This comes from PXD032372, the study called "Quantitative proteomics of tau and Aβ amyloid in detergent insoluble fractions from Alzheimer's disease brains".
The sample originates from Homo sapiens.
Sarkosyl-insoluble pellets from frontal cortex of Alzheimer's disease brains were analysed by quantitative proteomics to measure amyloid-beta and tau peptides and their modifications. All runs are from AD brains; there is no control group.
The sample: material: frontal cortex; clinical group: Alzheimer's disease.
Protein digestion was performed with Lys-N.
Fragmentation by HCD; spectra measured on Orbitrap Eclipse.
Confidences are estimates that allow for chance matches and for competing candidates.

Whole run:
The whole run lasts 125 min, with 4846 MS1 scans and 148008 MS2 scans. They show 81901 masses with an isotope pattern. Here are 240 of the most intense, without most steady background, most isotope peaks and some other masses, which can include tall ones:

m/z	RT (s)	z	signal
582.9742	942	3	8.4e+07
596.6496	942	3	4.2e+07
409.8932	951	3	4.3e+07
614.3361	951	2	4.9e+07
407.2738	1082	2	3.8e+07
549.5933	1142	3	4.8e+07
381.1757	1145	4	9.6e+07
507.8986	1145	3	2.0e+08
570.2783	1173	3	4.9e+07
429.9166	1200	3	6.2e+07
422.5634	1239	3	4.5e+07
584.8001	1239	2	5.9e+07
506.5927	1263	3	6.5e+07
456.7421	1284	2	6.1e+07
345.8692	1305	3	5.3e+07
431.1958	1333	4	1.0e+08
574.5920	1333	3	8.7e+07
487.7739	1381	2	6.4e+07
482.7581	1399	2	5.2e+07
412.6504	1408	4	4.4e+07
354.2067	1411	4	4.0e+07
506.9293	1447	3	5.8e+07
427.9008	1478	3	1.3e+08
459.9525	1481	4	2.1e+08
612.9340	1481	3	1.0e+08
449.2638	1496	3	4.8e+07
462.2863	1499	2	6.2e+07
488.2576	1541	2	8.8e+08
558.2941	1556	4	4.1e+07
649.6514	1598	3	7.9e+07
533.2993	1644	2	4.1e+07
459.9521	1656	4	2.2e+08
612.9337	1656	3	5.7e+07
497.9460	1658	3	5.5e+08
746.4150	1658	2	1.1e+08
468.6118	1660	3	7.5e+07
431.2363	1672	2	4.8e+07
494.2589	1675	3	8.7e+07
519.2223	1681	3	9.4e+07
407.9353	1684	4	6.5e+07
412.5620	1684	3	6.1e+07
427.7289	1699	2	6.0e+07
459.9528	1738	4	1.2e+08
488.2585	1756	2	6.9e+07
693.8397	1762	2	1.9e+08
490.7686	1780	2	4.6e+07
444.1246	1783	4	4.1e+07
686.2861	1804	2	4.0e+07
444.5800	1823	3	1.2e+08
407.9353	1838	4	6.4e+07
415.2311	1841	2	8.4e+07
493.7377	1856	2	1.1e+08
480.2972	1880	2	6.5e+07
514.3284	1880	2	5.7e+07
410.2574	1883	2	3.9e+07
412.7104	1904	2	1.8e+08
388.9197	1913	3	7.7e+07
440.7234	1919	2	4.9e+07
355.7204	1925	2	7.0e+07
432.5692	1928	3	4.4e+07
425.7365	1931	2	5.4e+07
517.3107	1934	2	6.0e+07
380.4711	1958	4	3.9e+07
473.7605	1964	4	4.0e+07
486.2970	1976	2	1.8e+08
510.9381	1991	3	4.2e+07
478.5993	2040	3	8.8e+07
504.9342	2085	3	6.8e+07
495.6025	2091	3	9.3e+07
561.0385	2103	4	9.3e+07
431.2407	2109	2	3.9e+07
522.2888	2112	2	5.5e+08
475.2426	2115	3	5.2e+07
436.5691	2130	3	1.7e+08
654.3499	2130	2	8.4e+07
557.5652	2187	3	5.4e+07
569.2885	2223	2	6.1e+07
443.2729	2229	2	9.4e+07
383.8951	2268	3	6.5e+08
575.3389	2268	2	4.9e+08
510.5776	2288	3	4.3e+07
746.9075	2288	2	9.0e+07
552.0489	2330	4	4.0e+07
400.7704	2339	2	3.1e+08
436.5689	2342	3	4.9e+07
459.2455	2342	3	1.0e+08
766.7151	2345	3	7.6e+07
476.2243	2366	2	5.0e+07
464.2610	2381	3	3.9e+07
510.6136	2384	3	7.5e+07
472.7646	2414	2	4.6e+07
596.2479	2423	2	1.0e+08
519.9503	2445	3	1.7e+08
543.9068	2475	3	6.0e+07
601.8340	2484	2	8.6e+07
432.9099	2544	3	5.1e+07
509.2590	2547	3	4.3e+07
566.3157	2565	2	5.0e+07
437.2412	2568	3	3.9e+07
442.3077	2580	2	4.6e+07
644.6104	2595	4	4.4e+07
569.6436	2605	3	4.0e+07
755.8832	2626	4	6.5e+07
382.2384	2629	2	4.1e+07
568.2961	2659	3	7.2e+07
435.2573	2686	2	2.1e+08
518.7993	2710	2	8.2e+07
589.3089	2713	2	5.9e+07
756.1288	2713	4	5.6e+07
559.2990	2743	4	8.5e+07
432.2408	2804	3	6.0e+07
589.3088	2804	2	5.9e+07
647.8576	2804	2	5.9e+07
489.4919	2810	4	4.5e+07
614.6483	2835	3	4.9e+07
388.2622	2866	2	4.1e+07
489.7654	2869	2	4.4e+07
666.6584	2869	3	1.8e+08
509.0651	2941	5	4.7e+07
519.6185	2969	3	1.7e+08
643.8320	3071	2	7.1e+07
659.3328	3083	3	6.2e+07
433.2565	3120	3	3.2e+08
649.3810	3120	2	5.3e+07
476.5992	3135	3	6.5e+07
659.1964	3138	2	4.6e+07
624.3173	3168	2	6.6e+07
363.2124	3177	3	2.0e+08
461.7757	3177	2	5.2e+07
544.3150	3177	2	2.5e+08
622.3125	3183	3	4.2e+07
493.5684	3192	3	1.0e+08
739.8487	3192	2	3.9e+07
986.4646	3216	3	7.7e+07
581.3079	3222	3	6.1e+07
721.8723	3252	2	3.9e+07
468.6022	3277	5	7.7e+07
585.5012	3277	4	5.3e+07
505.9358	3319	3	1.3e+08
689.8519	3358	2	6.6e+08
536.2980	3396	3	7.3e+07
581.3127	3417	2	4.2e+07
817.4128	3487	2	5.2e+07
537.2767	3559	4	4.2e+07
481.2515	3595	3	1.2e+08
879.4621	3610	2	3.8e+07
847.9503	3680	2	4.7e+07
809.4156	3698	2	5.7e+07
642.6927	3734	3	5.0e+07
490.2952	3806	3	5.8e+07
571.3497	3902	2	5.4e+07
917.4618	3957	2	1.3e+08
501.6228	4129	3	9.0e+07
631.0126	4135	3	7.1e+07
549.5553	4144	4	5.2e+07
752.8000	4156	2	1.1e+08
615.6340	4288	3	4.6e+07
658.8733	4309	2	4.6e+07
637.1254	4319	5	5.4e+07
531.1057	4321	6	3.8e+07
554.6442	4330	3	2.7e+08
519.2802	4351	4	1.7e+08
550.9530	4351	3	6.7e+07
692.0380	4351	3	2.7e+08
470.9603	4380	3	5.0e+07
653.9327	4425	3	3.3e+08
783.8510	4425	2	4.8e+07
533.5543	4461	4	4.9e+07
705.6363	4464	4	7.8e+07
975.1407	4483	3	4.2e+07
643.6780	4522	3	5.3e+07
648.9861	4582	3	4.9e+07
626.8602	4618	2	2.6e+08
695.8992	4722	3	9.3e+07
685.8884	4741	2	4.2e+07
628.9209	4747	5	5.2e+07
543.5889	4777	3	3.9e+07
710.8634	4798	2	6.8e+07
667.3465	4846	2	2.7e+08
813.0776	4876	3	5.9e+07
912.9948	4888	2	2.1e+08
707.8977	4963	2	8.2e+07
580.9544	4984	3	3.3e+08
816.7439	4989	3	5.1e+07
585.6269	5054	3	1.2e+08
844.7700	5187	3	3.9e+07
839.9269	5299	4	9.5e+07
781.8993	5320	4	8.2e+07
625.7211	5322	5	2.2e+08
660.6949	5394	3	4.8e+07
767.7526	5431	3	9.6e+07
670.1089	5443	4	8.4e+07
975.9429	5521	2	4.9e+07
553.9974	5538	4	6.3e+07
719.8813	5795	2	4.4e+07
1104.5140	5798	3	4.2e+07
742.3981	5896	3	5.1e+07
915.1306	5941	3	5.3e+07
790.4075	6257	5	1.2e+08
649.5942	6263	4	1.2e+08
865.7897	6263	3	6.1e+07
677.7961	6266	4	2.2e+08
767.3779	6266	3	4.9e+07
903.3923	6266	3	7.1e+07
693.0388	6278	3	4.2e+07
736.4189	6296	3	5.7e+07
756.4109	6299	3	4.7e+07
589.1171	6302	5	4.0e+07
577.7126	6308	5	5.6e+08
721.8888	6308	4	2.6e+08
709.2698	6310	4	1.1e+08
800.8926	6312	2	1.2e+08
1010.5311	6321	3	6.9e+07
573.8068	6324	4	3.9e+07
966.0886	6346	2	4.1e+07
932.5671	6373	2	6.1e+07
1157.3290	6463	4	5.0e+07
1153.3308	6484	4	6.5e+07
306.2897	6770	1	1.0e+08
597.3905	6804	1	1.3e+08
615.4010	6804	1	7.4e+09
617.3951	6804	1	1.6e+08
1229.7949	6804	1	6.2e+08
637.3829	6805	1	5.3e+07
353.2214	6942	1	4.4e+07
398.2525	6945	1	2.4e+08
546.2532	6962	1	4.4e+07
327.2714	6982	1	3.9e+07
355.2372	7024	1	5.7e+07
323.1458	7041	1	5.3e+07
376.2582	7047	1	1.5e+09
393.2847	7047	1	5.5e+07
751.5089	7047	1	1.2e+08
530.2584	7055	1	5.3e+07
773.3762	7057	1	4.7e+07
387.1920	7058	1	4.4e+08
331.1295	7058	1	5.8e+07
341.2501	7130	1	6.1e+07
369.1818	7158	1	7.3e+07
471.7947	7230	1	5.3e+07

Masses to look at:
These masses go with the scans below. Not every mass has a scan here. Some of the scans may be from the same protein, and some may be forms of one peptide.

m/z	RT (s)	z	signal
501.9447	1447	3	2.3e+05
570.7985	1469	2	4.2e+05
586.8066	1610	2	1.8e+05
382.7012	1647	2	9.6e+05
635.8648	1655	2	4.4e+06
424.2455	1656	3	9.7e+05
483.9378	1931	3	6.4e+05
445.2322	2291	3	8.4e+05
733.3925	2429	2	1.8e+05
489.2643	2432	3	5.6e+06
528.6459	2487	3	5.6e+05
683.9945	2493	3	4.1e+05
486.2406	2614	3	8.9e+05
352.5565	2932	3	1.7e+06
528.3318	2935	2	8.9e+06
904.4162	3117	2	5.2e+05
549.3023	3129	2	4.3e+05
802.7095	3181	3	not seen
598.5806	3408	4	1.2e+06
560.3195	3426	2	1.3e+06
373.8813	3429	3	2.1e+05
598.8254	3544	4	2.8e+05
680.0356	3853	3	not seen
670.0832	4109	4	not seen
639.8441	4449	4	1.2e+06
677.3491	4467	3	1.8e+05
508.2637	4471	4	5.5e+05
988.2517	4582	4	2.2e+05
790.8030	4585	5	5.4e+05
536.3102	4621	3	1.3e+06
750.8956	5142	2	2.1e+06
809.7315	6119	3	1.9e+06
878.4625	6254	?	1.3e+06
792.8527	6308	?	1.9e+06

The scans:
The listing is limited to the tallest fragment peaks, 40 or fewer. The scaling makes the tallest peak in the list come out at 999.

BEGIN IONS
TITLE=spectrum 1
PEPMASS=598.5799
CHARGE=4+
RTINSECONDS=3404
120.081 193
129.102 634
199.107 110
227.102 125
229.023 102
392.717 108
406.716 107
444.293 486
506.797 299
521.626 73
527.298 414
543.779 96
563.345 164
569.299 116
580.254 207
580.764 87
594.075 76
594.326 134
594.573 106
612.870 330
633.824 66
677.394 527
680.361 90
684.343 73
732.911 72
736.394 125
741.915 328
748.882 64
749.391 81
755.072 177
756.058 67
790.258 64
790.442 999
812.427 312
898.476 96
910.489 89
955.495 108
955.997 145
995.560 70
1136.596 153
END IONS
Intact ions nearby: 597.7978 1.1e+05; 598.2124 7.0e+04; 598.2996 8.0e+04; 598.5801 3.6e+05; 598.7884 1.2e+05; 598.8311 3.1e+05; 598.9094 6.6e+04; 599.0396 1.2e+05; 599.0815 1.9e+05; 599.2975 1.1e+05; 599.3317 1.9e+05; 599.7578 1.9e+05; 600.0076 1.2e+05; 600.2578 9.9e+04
Fragment assignments:
y4	444.293
y9^2	506.797
y10^2	563.345
y11^2	612.870
y12^2	677.394
y13^2	741.915
y14^2	790.442
y14^3	527.298
y16^2	898.476
y17^2	955.495
y21^3	755.072
b8	812.427
b8^2	406.716
b12^2	633.824
y9-17	995.560
y13-18^2	732.911
precursor-18^4	594.075
precursor-17^4	594.326
EP-28 internal	199.107
EP internal	227.102
PSRLD internal	569.299
precursor-17^4 isotope	594.573
y17^2 isotope	955.997
Best hit: KGPAKNSEPEEVIPSRLDIRVG
How sure: 90%
Lower-ranked matches: n/a
From: Tyrosine--tRNA ligase, cytoplasmic (YARS1, P54577)

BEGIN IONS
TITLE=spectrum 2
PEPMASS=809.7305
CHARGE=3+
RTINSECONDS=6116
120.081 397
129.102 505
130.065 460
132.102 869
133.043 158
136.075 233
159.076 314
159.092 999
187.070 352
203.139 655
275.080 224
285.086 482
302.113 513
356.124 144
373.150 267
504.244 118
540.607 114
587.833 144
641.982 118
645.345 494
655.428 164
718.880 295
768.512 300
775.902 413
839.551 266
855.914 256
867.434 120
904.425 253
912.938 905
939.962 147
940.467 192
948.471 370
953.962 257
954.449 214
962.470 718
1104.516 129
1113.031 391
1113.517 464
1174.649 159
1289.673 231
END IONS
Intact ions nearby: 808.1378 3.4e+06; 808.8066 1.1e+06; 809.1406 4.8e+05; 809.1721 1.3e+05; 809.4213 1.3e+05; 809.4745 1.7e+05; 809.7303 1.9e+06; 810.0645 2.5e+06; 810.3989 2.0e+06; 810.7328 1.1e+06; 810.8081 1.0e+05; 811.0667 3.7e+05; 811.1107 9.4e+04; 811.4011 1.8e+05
Fragment assignments:
y1	132.102
y2	203.139
y4	504.244
b6	655.428
b7	768.512
b8	839.551
b11	1174.649
b11^2	587.833
b12	1289.673
b12^2	645.345
b13^2	718.880
b14^2	775.902
b15^2	855.914
b16^2	912.938
b17^2	962.470
b19^2	1113.031
b16-17^2	904.425
b17-17^2	953.962
b19-17^2	1104.516
DA-28 internal	159.076
DA internal	187.070
NC(+57.02) internal	275.080
WD internal	302.113
WDA internal	373.150
imm F	120.081
imm C(cam)	133.043
imm Y	136.075
imm W	159.092
Best hit: KSGRLLLAGYDDFNC(+57.02)NVWDAL
How sure: 99%
Lower-ranked matches: n/a
From: Guanine nucleotide-binding protein G(I)/G(S)/G(T) subunit beta-1 (GNB1, P62873)

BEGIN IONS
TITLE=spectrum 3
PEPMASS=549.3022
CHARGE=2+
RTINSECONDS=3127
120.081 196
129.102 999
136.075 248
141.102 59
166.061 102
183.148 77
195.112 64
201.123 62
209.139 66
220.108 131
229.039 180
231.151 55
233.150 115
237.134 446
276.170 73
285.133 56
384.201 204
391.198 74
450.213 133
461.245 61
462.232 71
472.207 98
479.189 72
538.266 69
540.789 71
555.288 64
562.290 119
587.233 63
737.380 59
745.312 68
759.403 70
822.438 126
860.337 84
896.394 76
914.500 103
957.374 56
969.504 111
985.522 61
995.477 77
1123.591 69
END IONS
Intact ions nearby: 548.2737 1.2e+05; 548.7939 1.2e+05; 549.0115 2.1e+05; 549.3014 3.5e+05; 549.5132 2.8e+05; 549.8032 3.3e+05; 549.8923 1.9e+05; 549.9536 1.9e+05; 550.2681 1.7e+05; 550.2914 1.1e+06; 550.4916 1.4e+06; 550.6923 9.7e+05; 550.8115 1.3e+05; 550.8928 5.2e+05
Fragment assignments:
y2	233.150
y7	822.438
y8	969.504
b2	276.170
b3	391.198
b4	538.266
precursor-17^2	540.789
imm F	120.081
Best hit: KFDFKAQTL
How sure: 99%
Lower-ranked matches: n/a
From: Sorbin and SH3 domain-containing protein 1 (SORBS1, Q9BX66)

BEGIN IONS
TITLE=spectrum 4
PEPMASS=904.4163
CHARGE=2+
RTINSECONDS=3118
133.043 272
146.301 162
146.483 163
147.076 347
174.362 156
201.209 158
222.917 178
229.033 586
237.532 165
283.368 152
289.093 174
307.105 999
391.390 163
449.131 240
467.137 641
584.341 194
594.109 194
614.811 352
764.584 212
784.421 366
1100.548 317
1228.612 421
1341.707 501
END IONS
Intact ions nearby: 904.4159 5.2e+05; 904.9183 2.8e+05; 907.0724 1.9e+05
Fragment assignments:
y1	147.076
y2	307.105
y3	467.137
b5	584.341
b7	784.421
b10	1100.548
b11	1228.612
b11^2	614.811
b12	1341.707
imm C(cam)	133.043
Best hit: KDVLQAETSQQLC(+57.02)C(+57.02)Q
How sure: 99%
Lower-ranked matches: n/a
From: Sorting nexin-6 (SNX6, Q9UNH7)

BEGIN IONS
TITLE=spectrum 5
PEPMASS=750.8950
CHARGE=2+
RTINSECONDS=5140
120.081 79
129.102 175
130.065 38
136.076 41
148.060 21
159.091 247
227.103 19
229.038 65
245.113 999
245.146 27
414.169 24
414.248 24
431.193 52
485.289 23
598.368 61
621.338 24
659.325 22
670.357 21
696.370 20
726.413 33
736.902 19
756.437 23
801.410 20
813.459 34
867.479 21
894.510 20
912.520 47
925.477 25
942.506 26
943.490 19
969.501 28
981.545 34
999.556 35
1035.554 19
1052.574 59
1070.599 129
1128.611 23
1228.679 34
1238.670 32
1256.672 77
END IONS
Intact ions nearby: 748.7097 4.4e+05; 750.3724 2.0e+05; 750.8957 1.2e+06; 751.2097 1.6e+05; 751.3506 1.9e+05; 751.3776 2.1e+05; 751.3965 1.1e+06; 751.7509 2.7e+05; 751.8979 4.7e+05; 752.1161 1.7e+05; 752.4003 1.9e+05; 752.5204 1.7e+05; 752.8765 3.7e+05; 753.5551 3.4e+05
Fragment assignments:
y1	148.060
y2	245.113
y3	431.193
b3	414.248
b4	485.289
b5	598.368
b7	813.459
b8	912.520
b9	999.556
b10	1070.599
b11	1256.672
y2-18	227.103
b8-18	894.510
b9-18	981.545
b10-18	1052.574
b11-18	1238.670
a11	1228.679
imm W	159.091
Best hit: KWVAIQSVSAWPE
How sure: 99%
Lower-ranked matches: n/a
From: Cytosolic non-specific dipeptidase (CNDP2, Q96KP4)

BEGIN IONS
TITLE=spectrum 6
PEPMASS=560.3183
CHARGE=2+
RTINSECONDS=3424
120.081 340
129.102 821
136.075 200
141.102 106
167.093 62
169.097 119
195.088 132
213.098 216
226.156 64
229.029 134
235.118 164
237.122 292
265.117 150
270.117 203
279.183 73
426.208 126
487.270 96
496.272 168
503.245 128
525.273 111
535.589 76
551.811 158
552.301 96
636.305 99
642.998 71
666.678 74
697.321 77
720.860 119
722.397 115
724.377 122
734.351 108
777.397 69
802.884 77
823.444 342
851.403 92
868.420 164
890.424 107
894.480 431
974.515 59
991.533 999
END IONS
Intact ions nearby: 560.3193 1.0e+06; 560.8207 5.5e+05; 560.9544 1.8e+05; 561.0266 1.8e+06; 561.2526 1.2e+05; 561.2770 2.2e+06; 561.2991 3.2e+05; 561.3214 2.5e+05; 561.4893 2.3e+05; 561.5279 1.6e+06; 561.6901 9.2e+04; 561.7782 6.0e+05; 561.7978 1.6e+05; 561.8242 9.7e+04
Fragment assignments:
y5	722.397
y6	823.444
y7	894.480
y8	991.533
y8^2	496.272
b2	226.156
y8-17	974.515
y8-18^2	487.270
b3-18	279.183
imm F	120.081
Best hit: KPATTIRWF
How sure: 99%
Lower-ranked matches: n/a
From: Cell adhesion molecule 1 (CADM1, Q9BY67)

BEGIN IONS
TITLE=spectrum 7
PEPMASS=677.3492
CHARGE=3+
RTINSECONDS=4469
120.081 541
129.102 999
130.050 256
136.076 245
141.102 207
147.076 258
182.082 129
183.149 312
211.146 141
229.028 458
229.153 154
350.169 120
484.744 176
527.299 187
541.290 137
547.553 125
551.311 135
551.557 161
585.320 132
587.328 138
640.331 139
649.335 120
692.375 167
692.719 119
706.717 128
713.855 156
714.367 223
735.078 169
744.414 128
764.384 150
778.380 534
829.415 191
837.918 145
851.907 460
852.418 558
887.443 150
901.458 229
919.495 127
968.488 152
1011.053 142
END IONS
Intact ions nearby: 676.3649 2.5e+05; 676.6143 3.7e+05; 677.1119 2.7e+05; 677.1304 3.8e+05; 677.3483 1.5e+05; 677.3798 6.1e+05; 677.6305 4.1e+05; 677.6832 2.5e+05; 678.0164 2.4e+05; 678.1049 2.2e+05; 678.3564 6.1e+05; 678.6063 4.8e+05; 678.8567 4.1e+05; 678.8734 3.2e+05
Fragment assignments:
y2	229.153
b6	587.328
b12^2	649.335
b13^2	713.855
b14^2	778.380
b15^2	851.907
b16^2	901.458
y2-18	211.146
b7-17^2	350.169
b12-18^2	640.331
imm F	120.081
Best hit: KSGGRTEHPFTVEEFVLP
How sure: 90%
Lower-ranked matches: n/a
From: Alpha-2-macroglobulin (A2M, P01023)

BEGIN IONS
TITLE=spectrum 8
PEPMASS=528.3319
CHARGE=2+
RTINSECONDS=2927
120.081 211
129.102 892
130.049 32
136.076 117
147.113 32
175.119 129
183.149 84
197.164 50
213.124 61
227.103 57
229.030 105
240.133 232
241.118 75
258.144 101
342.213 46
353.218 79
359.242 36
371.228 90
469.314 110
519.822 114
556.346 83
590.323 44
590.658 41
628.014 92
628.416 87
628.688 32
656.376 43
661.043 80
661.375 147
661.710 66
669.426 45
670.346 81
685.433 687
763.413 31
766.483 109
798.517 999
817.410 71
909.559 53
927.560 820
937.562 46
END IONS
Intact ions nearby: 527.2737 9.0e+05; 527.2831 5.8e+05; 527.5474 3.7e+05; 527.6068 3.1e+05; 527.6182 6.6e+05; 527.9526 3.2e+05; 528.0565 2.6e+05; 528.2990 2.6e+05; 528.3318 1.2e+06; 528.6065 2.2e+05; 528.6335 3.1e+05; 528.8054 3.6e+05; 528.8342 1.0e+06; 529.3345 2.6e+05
Fragment assignments:
y1	175.119
y3	359.242
y6	628.416
y7	685.433
y8	798.517
y9	927.560
b2	258.144
b3	371.228
y3-17	342.213
y9-18	909.559
b2-18	240.133
b2-17	241.118
b3-18	353.218
precursor-17^2	519.822
Best hit: KELGVGIALR
How sure: 99%
Lower-ranked matches: n/a
From: Fatty acid-binding protein 5 (FABP5, Q01469)
Probably co-isolated: KESVPEFPLSPPKK, 3+, precursor 528.30. Ions: y1 147.113, y4 469.314, y5 556.346, y6 669.426, y7 766.483, b7 817.410

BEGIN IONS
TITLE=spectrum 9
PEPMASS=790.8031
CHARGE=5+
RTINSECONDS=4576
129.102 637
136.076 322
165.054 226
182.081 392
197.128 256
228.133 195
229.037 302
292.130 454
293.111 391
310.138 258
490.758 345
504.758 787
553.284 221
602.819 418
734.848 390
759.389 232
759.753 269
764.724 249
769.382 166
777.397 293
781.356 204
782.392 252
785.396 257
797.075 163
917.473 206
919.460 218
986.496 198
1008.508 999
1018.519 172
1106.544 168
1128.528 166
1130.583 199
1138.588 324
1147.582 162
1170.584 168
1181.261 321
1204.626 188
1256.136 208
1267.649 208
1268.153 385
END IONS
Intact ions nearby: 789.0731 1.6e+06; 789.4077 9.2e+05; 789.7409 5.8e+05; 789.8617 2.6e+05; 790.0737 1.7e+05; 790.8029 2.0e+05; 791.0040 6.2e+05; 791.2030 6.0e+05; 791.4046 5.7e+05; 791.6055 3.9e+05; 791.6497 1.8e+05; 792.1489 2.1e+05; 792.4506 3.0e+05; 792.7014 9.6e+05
Fragment assignments:
y1	182.081
y2	310.138
y20^3	782.392
b9	1008.508
b9^2	504.758
b10^2	553.284
b11	1204.626
b11^2	602.819
b31^3	1181.261
y2-18	292.130
y2-17	293.111
y12-17^2	769.382
VP internal	197.128
QV internal	228.133
imm Y	136.076
Best hit: KVHKEDDGVPVIC(+57.02)QVEHPAVTGNLQTQRYLEVQY
How sure: 60%
Lower-ranked matches: n/a
From: Cell adhesion molecule 1 (CADM1, Q9BY67), if the peptide is right

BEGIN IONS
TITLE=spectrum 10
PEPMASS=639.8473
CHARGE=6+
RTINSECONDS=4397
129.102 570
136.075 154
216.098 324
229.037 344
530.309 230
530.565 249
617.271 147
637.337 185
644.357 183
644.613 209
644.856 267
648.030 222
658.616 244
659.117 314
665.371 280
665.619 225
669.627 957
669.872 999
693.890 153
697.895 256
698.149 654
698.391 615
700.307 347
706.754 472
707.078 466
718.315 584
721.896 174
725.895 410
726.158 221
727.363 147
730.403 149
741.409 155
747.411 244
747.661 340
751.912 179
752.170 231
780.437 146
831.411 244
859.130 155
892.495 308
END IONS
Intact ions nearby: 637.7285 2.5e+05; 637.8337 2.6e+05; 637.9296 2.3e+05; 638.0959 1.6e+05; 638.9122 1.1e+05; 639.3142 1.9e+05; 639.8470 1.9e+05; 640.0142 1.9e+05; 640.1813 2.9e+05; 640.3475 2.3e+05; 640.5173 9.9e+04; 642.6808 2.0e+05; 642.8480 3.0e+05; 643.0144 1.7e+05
Fragment assignments:
y18^3	706.754
y23^3	892.495
b6	617.271
b7	718.315
b8	831.411
b7-18	700.307
Best hit: KAC(+57.02)ADATLSQITNNIDPVGRIQMRTRRTLRGHLA
How sure: 60%
Lower-ranked matches: n/a
From: Guanine nucleotide-binding protein G(I)/G(S)/G(T) subunit beta-1 (GNB1, P62873), if the peptide is right

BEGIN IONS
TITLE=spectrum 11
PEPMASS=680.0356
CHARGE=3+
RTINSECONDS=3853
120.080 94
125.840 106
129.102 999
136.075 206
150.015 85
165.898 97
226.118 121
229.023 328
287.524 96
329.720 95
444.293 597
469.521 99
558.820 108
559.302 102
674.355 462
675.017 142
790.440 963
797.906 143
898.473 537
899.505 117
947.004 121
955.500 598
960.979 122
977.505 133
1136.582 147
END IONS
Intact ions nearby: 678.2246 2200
Relative to scan 1, this peptide measures about 353.21 Da lighter. Shared peaks include that scan's y4, y14^2, y16^2 and y17^2.
Fragment assignments:
y4	444.293
y14^2	790.440
y16^2	898.473
y17^2	955.500
b14^2	797.906
b2-17	226.118
precursor-17^3	674.355
Best hit: KNSEPEEVIPSRLDIRVG
How sure: 60%
Lower-ranked matches: n/a
From: Tyrosine--tRNA ligase, cytoplasmic (YARS1, P54577), if the peptide is right

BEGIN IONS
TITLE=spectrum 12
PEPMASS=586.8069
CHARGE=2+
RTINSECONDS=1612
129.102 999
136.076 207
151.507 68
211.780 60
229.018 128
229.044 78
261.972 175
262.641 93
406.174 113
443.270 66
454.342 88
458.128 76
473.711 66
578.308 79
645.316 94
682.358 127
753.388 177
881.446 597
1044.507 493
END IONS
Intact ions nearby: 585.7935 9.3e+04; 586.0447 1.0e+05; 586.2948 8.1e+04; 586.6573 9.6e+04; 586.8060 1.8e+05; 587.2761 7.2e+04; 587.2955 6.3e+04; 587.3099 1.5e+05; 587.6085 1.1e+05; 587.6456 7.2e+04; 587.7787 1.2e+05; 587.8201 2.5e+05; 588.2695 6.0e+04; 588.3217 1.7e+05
Fragment assignments:
y6	682.358
y7	753.388
y9	881.446
y10	1044.507
imm Y	136.076
Best hit: KYGAATFTRTG
How sure: 90%
Lower-ranked matches: n/a
From: Alpha-2-macroglobulin (A2M, P01023)

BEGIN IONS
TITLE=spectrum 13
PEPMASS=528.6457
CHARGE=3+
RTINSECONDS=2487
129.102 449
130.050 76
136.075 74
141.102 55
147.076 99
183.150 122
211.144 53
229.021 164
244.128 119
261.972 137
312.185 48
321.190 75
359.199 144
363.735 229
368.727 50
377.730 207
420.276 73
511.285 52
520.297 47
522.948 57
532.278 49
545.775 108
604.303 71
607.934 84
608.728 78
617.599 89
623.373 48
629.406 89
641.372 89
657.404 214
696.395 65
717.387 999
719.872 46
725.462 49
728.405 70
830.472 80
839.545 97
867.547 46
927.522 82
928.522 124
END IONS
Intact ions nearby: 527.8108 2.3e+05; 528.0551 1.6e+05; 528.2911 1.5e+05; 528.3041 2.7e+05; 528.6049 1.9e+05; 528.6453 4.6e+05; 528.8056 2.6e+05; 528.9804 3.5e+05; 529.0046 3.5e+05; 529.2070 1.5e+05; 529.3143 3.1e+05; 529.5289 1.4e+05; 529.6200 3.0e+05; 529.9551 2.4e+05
Fragment assignments:
y7	717.387
y7^2	359.199
y8	830.472
y9	927.522
b6	657.404
b7^2	377.730
b8	867.547
y5-17	532.278
b7-18^2	368.727
a6	629.406
a8	839.545
LP-28 internal	183.150
LP internal	211.144
Best hit: KRSATLPLPARSSSL
How sure: 90%
Lower-ranked matches: n/a
From: Sorbin and SH3 domain-containing protein 1 (SORBS1, Q9BX66)

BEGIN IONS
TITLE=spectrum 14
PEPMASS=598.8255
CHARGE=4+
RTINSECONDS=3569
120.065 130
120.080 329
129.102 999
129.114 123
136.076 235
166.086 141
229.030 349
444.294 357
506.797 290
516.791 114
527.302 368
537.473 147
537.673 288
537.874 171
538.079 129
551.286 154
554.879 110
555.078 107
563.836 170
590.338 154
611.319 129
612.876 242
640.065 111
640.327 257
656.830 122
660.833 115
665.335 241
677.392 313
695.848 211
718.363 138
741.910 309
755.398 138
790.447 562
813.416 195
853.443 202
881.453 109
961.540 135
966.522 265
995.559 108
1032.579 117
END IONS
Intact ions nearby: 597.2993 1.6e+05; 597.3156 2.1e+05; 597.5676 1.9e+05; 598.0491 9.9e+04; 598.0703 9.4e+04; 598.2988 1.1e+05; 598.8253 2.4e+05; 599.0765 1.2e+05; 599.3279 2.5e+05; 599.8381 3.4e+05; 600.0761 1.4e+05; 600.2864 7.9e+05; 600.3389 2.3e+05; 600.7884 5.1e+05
Relative to scan 1, the neutral mass is about 0.98 Da heavier. The peaks in common include scan 1's y4, y9^2, y11^2, y12^2, y13^2, y14^2 and y14^3. Moved by the same mass, divided by the ion's charge: scan 1's b8 to 813.416, y21^3 to 755.398.
Fragment assignments:
y4	444.294
y9^2	506.797
y11^2	612.876
y12^2	677.392
y13^2	741.910
y14^2	790.447
y14^3	527.302
y21^3	755.398
b8	813.416
y9-17	995.559
imm R	129.114
Best hit: KGPAKN(+0.98)SEPEEVIPSRLDIRVG
How sure: 80%
Lower-ranked matches: n/a
From: Tyrosine--tRNA ligase, cytoplasmic (YARS1, P54577), if the peptide is right

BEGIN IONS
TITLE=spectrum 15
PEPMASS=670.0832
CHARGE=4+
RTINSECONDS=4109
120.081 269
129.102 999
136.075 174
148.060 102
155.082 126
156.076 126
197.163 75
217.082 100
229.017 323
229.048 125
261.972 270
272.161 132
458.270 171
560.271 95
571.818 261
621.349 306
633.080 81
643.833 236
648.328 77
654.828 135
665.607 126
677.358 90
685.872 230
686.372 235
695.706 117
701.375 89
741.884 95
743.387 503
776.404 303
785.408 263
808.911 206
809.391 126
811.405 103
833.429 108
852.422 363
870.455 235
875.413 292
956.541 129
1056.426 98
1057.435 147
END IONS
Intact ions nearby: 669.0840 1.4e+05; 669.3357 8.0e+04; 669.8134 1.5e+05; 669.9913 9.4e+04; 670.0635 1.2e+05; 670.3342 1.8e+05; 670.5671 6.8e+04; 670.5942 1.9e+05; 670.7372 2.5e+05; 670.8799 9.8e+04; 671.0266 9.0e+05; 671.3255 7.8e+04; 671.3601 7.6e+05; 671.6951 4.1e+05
Fragment assignments:
y10^2	571.818
y11^2	621.349
y12^2	685.872
y13^2	743.387
y14^2	808.911
y15^2	852.422
b5	560.271
b8	875.413
y12-17^2	677.358
y12^2 isotope	686.372
Best hit: KSTQDLSDVSMDEVGIPLRNTERS
How sure: 90%
Lower-ranked matches: n/a
From: Sorbin and SH3 domain-containing protein 1 (SORBS1, Q9BX66)

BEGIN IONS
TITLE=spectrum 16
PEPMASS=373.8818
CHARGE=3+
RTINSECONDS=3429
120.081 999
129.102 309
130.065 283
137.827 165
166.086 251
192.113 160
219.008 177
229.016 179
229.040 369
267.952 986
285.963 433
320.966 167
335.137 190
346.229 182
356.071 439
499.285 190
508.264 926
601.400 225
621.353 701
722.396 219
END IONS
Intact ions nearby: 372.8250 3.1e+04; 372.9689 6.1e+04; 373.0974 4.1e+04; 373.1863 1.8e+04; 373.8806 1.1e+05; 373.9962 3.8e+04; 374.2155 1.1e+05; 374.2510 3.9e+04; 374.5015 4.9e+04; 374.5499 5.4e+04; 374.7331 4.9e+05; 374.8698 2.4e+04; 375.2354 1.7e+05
Fragment assignments:
y1	166.086
y3	508.264
y4	621.353
y5	722.396
b5	499.285
imm F	120.081
Best hit: KPATTIRWF
How sure: 99%
Lower-ranked matches: n/a
From: Cell adhesion molecule 1 (CADM1, Q9BY67)

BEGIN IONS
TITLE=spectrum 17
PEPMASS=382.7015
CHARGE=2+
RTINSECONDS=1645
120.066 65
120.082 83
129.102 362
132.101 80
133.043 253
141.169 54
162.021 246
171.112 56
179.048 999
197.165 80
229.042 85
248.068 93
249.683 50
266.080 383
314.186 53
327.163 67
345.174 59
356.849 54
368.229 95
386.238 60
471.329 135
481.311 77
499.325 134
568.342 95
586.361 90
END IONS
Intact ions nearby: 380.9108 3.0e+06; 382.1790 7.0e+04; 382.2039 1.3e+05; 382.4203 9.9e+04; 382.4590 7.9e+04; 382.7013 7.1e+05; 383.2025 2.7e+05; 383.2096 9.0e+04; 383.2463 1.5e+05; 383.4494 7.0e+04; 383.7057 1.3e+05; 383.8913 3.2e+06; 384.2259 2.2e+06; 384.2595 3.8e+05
Fragment assignments:
y1	179.048
y2	266.080
b4	386.238
b5	499.325
b6	586.361
y2-18	248.068
b4-18	368.229
b5-18	481.311
b6-18	568.342
a5	471.329
LG internal	171.112
GSIS internal	345.174
imm C(cam)	133.043
Best hit: KLGSISC(+57.02)
How sure: 98%
Lower-ranked matches: n/a
From: Tyrosine--tRNA ligase, cytoplasmic (YARS1, P54577)

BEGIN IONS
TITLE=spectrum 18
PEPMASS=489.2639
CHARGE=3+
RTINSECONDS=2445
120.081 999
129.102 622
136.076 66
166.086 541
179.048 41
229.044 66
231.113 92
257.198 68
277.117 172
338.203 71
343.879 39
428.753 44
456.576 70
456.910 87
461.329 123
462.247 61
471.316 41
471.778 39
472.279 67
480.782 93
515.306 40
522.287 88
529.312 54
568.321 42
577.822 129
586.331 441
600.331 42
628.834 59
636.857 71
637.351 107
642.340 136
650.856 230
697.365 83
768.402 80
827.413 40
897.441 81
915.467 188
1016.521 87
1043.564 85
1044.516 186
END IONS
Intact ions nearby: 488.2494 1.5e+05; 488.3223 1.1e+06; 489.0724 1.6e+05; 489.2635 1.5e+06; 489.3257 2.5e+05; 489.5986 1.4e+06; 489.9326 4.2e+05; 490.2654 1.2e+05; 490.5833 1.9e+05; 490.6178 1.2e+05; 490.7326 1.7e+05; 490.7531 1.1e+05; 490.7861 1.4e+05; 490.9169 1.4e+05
Fragment assignments:
y1	166.086
b2	257.198
b2^2	129.102
b8^2	480.782
b9^2	529.312
b10^2	586.331
b11^2	650.856
y2-18	277.117
y9-18	1044.516
b7-17^2	428.753
b8-18^2	471.778
b8-17^2	472.279
b10-17^2	577.822
b11-17^2	642.340
imm F	120.081
Best hit: KKFAELRSPNEF
How sure: 90%
Lower-ranked matches: n/a
From: Cytosolic non-specific dipeptidase (CNDP2, Q96KP4)

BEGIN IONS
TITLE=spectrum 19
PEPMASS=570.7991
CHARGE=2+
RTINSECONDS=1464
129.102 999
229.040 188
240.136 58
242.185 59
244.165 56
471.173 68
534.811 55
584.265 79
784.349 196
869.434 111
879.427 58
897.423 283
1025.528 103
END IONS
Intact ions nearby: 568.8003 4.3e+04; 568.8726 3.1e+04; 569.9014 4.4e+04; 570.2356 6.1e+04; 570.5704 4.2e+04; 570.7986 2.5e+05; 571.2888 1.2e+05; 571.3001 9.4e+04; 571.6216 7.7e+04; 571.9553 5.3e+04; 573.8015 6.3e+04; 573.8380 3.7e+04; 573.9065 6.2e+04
Fragment assignments:
y2	244.165
b7	784.349
b8	897.423
b9	1025.528
b8-18	879.427
a8	869.434
PDEE internal	471.173
Best hit: KGQPDEELKP
How sure: 90%
Lower-ranked matches: n/a
From: Tyrosine--tRNA ligase, cytoplasmic (YARS1, P54577)

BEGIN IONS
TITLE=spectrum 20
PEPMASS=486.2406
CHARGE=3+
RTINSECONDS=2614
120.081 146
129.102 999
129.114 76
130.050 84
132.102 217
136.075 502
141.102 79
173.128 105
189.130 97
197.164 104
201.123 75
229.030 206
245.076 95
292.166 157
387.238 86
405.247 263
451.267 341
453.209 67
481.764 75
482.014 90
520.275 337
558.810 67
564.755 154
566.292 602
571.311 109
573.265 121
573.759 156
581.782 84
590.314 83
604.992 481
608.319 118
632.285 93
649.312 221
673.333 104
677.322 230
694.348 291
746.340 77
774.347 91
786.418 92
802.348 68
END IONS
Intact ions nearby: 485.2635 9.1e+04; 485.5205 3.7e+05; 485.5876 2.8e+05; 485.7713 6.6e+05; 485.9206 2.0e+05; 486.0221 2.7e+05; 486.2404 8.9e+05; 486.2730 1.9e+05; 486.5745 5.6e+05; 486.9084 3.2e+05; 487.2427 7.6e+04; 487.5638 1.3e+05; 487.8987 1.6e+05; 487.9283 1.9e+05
Fragment assignments:
y1	132.102
y3	451.267
y4	566.292
y5	694.348
b2	292.166
b3	405.247
b4	520.275
b5	649.312
b9^2	581.782
y5-17	677.322
b3-18	387.238
b5-17	632.285
b6-17	746.340
b9-17^2	573.265
DE internal	245.076
imm R	129.114
imm Y	136.075
Best hit: KYIDENQDRYI
How sure: 99%
Lower-ranked matches: n/a
From: Cytosolic non-specific dipeptidase (CNDP2, Q96KP4)

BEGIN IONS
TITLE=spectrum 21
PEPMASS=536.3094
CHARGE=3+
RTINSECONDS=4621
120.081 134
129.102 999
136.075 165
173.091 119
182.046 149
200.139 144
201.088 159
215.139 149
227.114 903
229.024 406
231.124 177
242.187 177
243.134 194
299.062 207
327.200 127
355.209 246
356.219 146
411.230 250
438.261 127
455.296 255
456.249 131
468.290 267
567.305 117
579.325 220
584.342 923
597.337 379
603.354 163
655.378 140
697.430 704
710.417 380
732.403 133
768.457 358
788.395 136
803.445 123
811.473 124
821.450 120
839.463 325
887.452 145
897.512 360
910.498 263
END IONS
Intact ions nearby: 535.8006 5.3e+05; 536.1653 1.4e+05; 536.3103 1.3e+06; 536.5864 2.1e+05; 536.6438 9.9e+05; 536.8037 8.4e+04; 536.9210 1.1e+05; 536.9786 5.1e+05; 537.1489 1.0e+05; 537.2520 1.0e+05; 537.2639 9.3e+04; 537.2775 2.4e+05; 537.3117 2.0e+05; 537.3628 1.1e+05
Fragment assignments:
y2	227.114
y3	355.209
y4	468.290
y5	597.337
y6	710.417
y7	839.463
y8	910.498
b4	455.296
b5	584.342
b6	697.430
b7	768.457
b8	897.512
y5-18	579.325
y7-18	821.450
y7-18^2	411.230
b5-17	567.305
AE-28 internal	173.091
AE internal	201.088
EL-28 internal	215.139
LK internal	242.187
EL internal	243.134
NLV internal	327.200
LEL internal	356.219
Best hit: KNLVELAELELKHA
How sure: 99%
Lower-ranked matches: n/a
From: Sorting nexin-6 (SNX6, Q9UNH7)

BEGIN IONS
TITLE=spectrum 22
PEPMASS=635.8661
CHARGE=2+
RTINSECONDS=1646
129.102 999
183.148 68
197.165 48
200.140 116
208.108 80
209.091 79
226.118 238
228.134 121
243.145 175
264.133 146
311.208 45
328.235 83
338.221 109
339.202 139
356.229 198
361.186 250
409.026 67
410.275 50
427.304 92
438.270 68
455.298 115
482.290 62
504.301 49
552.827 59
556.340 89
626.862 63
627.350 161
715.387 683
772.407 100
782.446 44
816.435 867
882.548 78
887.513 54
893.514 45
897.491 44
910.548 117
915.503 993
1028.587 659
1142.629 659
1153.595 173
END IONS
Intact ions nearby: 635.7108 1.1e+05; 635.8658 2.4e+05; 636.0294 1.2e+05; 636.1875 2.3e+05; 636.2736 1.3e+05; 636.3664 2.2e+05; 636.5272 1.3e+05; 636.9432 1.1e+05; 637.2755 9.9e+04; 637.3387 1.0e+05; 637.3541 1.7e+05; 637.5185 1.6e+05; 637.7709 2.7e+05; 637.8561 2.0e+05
Fragment assignments:
y7	816.435
y8	915.503
y9	1028.587
y10	1142.629
b2	243.145
b3	356.229
b4	455.298
b2-17	226.118
b3-18	338.221
b3-17	339.202
b4-17	438.270
a3	328.235
a4	427.304
precursor-18^2	626.862
precursor-17^2	627.350
NL-28 internal	200.140
NL internal	228.134
Best hit: KNLVELAELEL
How sure: 95%
Lower-ranked matches: n/a
From: Sorting nexin-6 (SNX6, Q9UNH7)

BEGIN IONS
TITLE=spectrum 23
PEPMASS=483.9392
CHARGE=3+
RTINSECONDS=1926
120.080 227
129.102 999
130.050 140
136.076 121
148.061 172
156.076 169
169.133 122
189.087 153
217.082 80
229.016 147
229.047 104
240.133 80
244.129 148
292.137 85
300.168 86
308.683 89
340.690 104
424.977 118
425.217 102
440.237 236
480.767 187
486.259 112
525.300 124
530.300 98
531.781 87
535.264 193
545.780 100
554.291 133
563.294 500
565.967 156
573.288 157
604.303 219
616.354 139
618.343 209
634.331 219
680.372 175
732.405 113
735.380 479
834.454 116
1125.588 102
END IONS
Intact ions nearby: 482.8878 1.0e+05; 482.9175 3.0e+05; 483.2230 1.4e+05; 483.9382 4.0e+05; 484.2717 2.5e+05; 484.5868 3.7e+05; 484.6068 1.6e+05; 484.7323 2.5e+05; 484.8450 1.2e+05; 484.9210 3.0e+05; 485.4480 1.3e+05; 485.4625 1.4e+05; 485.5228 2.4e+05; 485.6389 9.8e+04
Fragment assignments:
y4	535.264
y5	634.331
y6	735.380
y7	834.454
y8^2	486.259
y10	1125.588
y10^2	563.294
b6	616.354
b6^2	308.683
y10-18^2	554.291
b6-17^2	300.168
PGH internal	292.137
Best hit: KPVPGHVTVSIC(+57.02)R
How sure: 99%
Lower-ranked matches: n/a
From: Alpha-2-macroglobulin (A2M, P01023)

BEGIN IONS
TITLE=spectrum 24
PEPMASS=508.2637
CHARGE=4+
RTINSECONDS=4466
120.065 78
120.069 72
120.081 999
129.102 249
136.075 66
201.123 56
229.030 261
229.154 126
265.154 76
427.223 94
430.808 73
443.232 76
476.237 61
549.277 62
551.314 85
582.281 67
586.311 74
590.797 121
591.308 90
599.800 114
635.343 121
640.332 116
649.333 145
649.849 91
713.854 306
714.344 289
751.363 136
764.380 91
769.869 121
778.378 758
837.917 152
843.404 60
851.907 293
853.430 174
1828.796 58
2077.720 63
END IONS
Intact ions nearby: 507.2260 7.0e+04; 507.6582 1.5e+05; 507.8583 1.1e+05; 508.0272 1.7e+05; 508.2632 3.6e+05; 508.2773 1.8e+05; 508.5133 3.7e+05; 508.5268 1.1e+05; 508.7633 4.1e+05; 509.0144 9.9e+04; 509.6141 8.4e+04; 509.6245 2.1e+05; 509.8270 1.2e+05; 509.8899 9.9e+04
Same neutral mass as scan 7, at another charge and at about the same time. Recurring here: scan 7's b12^2, b13^2, b14^2, b15^2 and y2.
Fragment assignments:
y2	229.154
b8	853.430
b8^2	427.223
b10^2	549.277
b11^2	599.800
b12^2	649.333
b13^2	713.854
b13^3	476.237
b14^2	778.378
b15^2	851.907
b11-18^2	590.797
b12-18^2	640.332
b14-17^2	769.869
b15-17^2	843.404
TV internal	201.123
imm F	120.081
Best hit: KSGGRTEHPFTVEEFVLP
How sure: 90%
Lower-ranked matches: n/a
From: Alpha-2-macroglobulin (A2M, P01023)

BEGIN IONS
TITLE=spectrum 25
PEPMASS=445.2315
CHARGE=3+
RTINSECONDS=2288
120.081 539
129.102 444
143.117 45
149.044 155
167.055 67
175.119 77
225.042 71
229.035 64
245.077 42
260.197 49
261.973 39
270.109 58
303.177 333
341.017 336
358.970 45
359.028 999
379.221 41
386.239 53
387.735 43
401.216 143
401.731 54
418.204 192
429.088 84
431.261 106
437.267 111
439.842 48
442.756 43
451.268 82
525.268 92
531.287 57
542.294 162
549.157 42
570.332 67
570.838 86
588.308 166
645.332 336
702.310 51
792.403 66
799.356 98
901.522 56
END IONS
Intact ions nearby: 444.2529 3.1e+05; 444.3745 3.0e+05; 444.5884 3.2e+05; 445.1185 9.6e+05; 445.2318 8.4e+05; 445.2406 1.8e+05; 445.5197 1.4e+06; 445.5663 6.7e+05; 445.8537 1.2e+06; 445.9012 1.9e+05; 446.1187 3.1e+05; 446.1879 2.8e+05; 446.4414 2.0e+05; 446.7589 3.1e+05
Fragment assignments:
y1	175.119
y2	303.177
y3	418.204
y4	531.287
y5	588.308
y6	645.332
y7	792.403
b5	542.294
b5-17	525.268
imm F	120.081
Best hit: KVDAQFGGIDQR
How sure: 99%
Lower-ranked matches: n/a
From: Tyrosine--tRNA ligase, cytoplasmic (YARS1, P54577)

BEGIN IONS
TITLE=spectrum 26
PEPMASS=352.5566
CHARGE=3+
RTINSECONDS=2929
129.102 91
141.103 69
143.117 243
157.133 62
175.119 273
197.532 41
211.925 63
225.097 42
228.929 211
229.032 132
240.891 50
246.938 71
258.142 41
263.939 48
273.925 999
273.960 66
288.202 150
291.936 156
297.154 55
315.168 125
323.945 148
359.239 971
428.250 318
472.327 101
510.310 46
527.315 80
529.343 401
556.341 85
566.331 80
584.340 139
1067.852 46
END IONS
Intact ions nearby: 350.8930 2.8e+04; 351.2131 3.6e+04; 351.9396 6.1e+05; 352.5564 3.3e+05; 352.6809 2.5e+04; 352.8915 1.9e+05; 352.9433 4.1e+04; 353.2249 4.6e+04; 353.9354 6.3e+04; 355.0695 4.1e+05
The same neutral mass as scan 8, at another charge and at about the same time. Recurring here: scan 8's b2, y1 and y3.
Fragment assignments:
y1	175.119
y2	288.202
y3	359.239
y4	472.327
y5	529.343
b2	258.142
b4	428.250
b5	527.315
b6	584.340
b6-18	566.331
a6	556.341
Best hit: KELGVGIALR
How sure: 99%
Lower-ranked matches: n/a
From: Fatty acid-binding protein 5 (FABP5, Q01469)

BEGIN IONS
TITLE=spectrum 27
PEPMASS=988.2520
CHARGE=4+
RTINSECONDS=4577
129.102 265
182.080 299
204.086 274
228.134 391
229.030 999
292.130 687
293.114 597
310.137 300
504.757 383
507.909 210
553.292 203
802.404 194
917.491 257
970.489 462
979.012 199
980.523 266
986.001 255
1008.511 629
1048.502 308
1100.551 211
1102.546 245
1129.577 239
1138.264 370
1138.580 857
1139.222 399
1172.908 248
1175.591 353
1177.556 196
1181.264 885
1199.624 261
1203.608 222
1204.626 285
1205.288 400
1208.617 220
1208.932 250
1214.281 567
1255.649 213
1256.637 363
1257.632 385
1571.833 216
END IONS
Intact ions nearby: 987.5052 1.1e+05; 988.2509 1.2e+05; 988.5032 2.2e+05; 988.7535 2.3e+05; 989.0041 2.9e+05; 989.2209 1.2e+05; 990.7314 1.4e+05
Fragment assignments:
y1	182.080
y2	310.137
y7	970.489
y9	1199.624
b9	1008.511
b9^2	504.757
b10^2	553.292
b11	1204.626
b17^2	986.001
b23^2	1255.649
b29^3	1100.551
b30^3	1138.264
b31^3	1181.264
b32^3	1214.281
y2-18	292.130
y2-17	293.114
QV internal	228.134
Best hit: KVHKEDDGVPVIC(+57.02)QVEHPAVTGNLQTQRYLEVQY
How sure: 90%
Lower-ranked matches: n/a
From: Cell adhesion molecule 1 (CADM1, Q9BY67)

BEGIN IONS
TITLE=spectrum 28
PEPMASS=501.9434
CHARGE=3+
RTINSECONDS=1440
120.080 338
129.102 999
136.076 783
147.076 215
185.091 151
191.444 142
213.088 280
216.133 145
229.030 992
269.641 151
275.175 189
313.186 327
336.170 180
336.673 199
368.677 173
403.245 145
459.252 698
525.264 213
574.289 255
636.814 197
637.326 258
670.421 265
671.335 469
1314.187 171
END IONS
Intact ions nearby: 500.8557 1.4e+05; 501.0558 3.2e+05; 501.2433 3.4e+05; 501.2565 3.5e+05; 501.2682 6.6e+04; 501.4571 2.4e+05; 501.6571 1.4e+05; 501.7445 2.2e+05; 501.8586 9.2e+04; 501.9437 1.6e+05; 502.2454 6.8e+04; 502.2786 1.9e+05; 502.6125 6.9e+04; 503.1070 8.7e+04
Fragment assignments:
y1	147.076
y2	275.175
y4	459.252
y5	574.289
y6	671.335
y6^2	336.170
b2^2	129.102
b7	670.421
PS internal	185.091
PD internal	213.088
SK internal	216.133
PSK internal	313.186
PDPSK internal	525.264
imm Y	136.076
Best hit: KKLASAAYPDPSKQ
How sure: 99%
Lower-ranked matches: n/a
From: Tyrosine--tRNA ligase, cytoplasmic (YARS1, P54577)

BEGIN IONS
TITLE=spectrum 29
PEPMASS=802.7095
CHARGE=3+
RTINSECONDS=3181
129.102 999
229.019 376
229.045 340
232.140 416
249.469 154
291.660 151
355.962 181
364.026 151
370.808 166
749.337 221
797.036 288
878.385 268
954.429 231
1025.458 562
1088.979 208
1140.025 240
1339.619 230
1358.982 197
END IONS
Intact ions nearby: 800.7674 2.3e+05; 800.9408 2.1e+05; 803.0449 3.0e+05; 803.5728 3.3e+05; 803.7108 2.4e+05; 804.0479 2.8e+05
Fragment assignments:
y2	232.140
y7	749.337
y8	878.385
y9	1025.458
y12	1339.619
y19^2	1088.979
b8	954.429
precursor-17^3	797.036
Best hit: KTTQFSC(+57.02)TLGEKFEETTADGR
How sure: 90%
Lower-ranked matches: n/a
From: Fatty acid-binding protein 5 (FABP5, Q01469)

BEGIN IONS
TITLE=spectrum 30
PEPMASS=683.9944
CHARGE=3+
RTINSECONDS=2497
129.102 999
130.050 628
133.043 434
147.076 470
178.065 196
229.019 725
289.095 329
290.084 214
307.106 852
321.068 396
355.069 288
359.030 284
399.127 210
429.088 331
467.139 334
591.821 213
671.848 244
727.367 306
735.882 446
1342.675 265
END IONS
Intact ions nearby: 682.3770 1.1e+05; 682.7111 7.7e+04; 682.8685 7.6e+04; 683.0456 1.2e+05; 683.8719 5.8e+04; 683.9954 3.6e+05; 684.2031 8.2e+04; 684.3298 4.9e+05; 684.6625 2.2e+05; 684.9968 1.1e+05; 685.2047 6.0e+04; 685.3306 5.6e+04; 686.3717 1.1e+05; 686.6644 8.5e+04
Relative to scan 4, the neutral mass is about 242.14 Da heavier. The peaks in common include scan 4's y1, y2 and y3. Shifted by that mass, divided by the ion's charge: scan 4's b10 to 1342.675 (b12 here), b11^2 to 735.882 (b13^2 here).
Fragment assignments:
y1	147.076
y2	307.106
y3	467.139
b12	1342.675
b12^2	671.848
b13^2	735.882
y1-17	130.050
y2-18	289.095
y2-17	290.084
b13-17^2	727.367
C(+57.02)C(+57.02) internal	321.068
imm C(cam)	133.043
Best hit: KNKDVLQAETSQQLC(+57.02)C(+57.02)Q
How sure: 90%
Lower-ranked matches: n/a
From: Sorting nexin-6 (SNX6, Q9UNH7)

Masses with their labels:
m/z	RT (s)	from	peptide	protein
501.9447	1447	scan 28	KKLASAAYPDPSKQ	YARS1
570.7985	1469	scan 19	KGQPDEELKP	YARS1
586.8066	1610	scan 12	KYGAATFTRTG	A2M
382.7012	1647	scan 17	KLGSISC(+57.02)	YARS1
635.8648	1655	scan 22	KNLVELAELEL	SNX6
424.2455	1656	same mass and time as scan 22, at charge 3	KNLVELAELEL	SNX6
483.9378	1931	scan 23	KPVPGHVTVSIC(+57.02)R	A2M
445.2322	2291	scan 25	KVDAQFGGIDQR	YARS1
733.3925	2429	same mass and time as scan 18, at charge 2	KKFAELRSPNEF	CNDP2
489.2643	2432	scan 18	KKFAELRSPNEF	CNDP2
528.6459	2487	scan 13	KRSATLPLPARSSSL	SORBS1
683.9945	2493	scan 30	KNKDVLQAETSQQLC(+57.02)C(+57.02)Q	SNX6
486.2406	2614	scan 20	KYIDENQDRYI	CNDP2
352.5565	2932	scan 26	KELGVGIALR	FABP5
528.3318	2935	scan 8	KELGVGIALR	FABP5
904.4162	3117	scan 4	KDVLQAETSQQLC(+57.02)C(+57.02)Q	SNX6
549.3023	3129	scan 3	KFDFKAQTL	SORBS1
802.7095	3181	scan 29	KTTQFSC(+57.02)TLGEKFEETTADGR	FABP5
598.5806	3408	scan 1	KGPAKNSEPEEVIPSRLDIRVG	YARS1
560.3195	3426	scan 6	KPATTIRWF	CADM1
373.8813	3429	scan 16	KPATTIRWF	CADM1
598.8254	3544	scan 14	KGPAKN(+0.98)SEPEEVIPSRLDIRVG (uncertain)	YARS1, if the peptide is right
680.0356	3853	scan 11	KNSEPEEVIPSRLDIRVG (uncertain)	YARS1, if the peptide is right
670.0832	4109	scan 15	KSTQDLSDVSMDEVGIPLRNTERS	SORBS1
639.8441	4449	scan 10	KAC(+57.02)ADATLSQITNNIDPVGRIQMRTRRTLRGHLA (uncertain)	GNB1, if the peptide is right
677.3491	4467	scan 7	KSGGRTEHPFTVEEFVLP	A2M
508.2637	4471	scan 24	KSGGRTEHPFTVEEFVLP	A2M
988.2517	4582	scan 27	KVHKEDDGVPVIC(+57.02)QVEHPAVTGNLQTQRYLEVQY	CADM1
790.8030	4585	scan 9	KVHKEDDGVPVIC(+57.02)QVEHPAVTGNLQTQRYLEVQY (uncertain)	CADM1, if the peptide is right
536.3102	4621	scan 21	KNLVELAELELKHA	SNX6
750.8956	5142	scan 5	KWVAIQSVSAWPE	CNDP2
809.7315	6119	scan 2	KSGRLLLAGYDDFNC(+57.02)NVWDAL	GNB1
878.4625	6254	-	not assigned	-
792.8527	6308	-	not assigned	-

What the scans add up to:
- Scans 1, 17, 19, 25 and 28: 5 peptides of Tyrosine--tRNA ligase, cytoplasmic (YARS1, P54577). These scans cover residues 178-189, 334-347, 352-373, 474-483 and 513-519 of its 528 residues. Scans 11 and 14 may belong here too.
- Scans 3, 13 and 15: 3 peptides of Sorbin and SH3 domain-containing protein 1 (SORBS1, Q9BX66). These scans cover residues 368-391, 493-507 and 801-809 of its 1292 residues.
- Scans 4, 21, 22 and 30: 4 peptides of Sorting nexin-6 (SNX6, Q9UNH7). These scans cover residues 333-349 and 375-388 of its 406 residues.
- Scans 5, 18 and 20: 3 peptides of Cytosolic non-specific dipeptidase (CNDP2, Q96KP4). These scans cover residues 9-19, 24-36 and 363-374 of its 475 residues.
- Scans 6, 16 and 27: 2 peptides of Cell adhesion molecule 1 (CADM1, Q9BY67). These scans cover residues 172-180 and 208-241 of its 442 residues. Scan 9 may belong here too.
- Scans 7, 12, 23 and 24: 3 peptides of Alpha-2-macroglobulin (A2M, P01023). These scans cover residues 210-227, 258-270 and 1263-1273 of its 1474 residues.
- Scans 8, 26 and 29: 2 peptides of Fatty acid-binding protein 5 (FABP5, Q01469). These scans cover residues 24-33 and 61-81 of its 135 residues.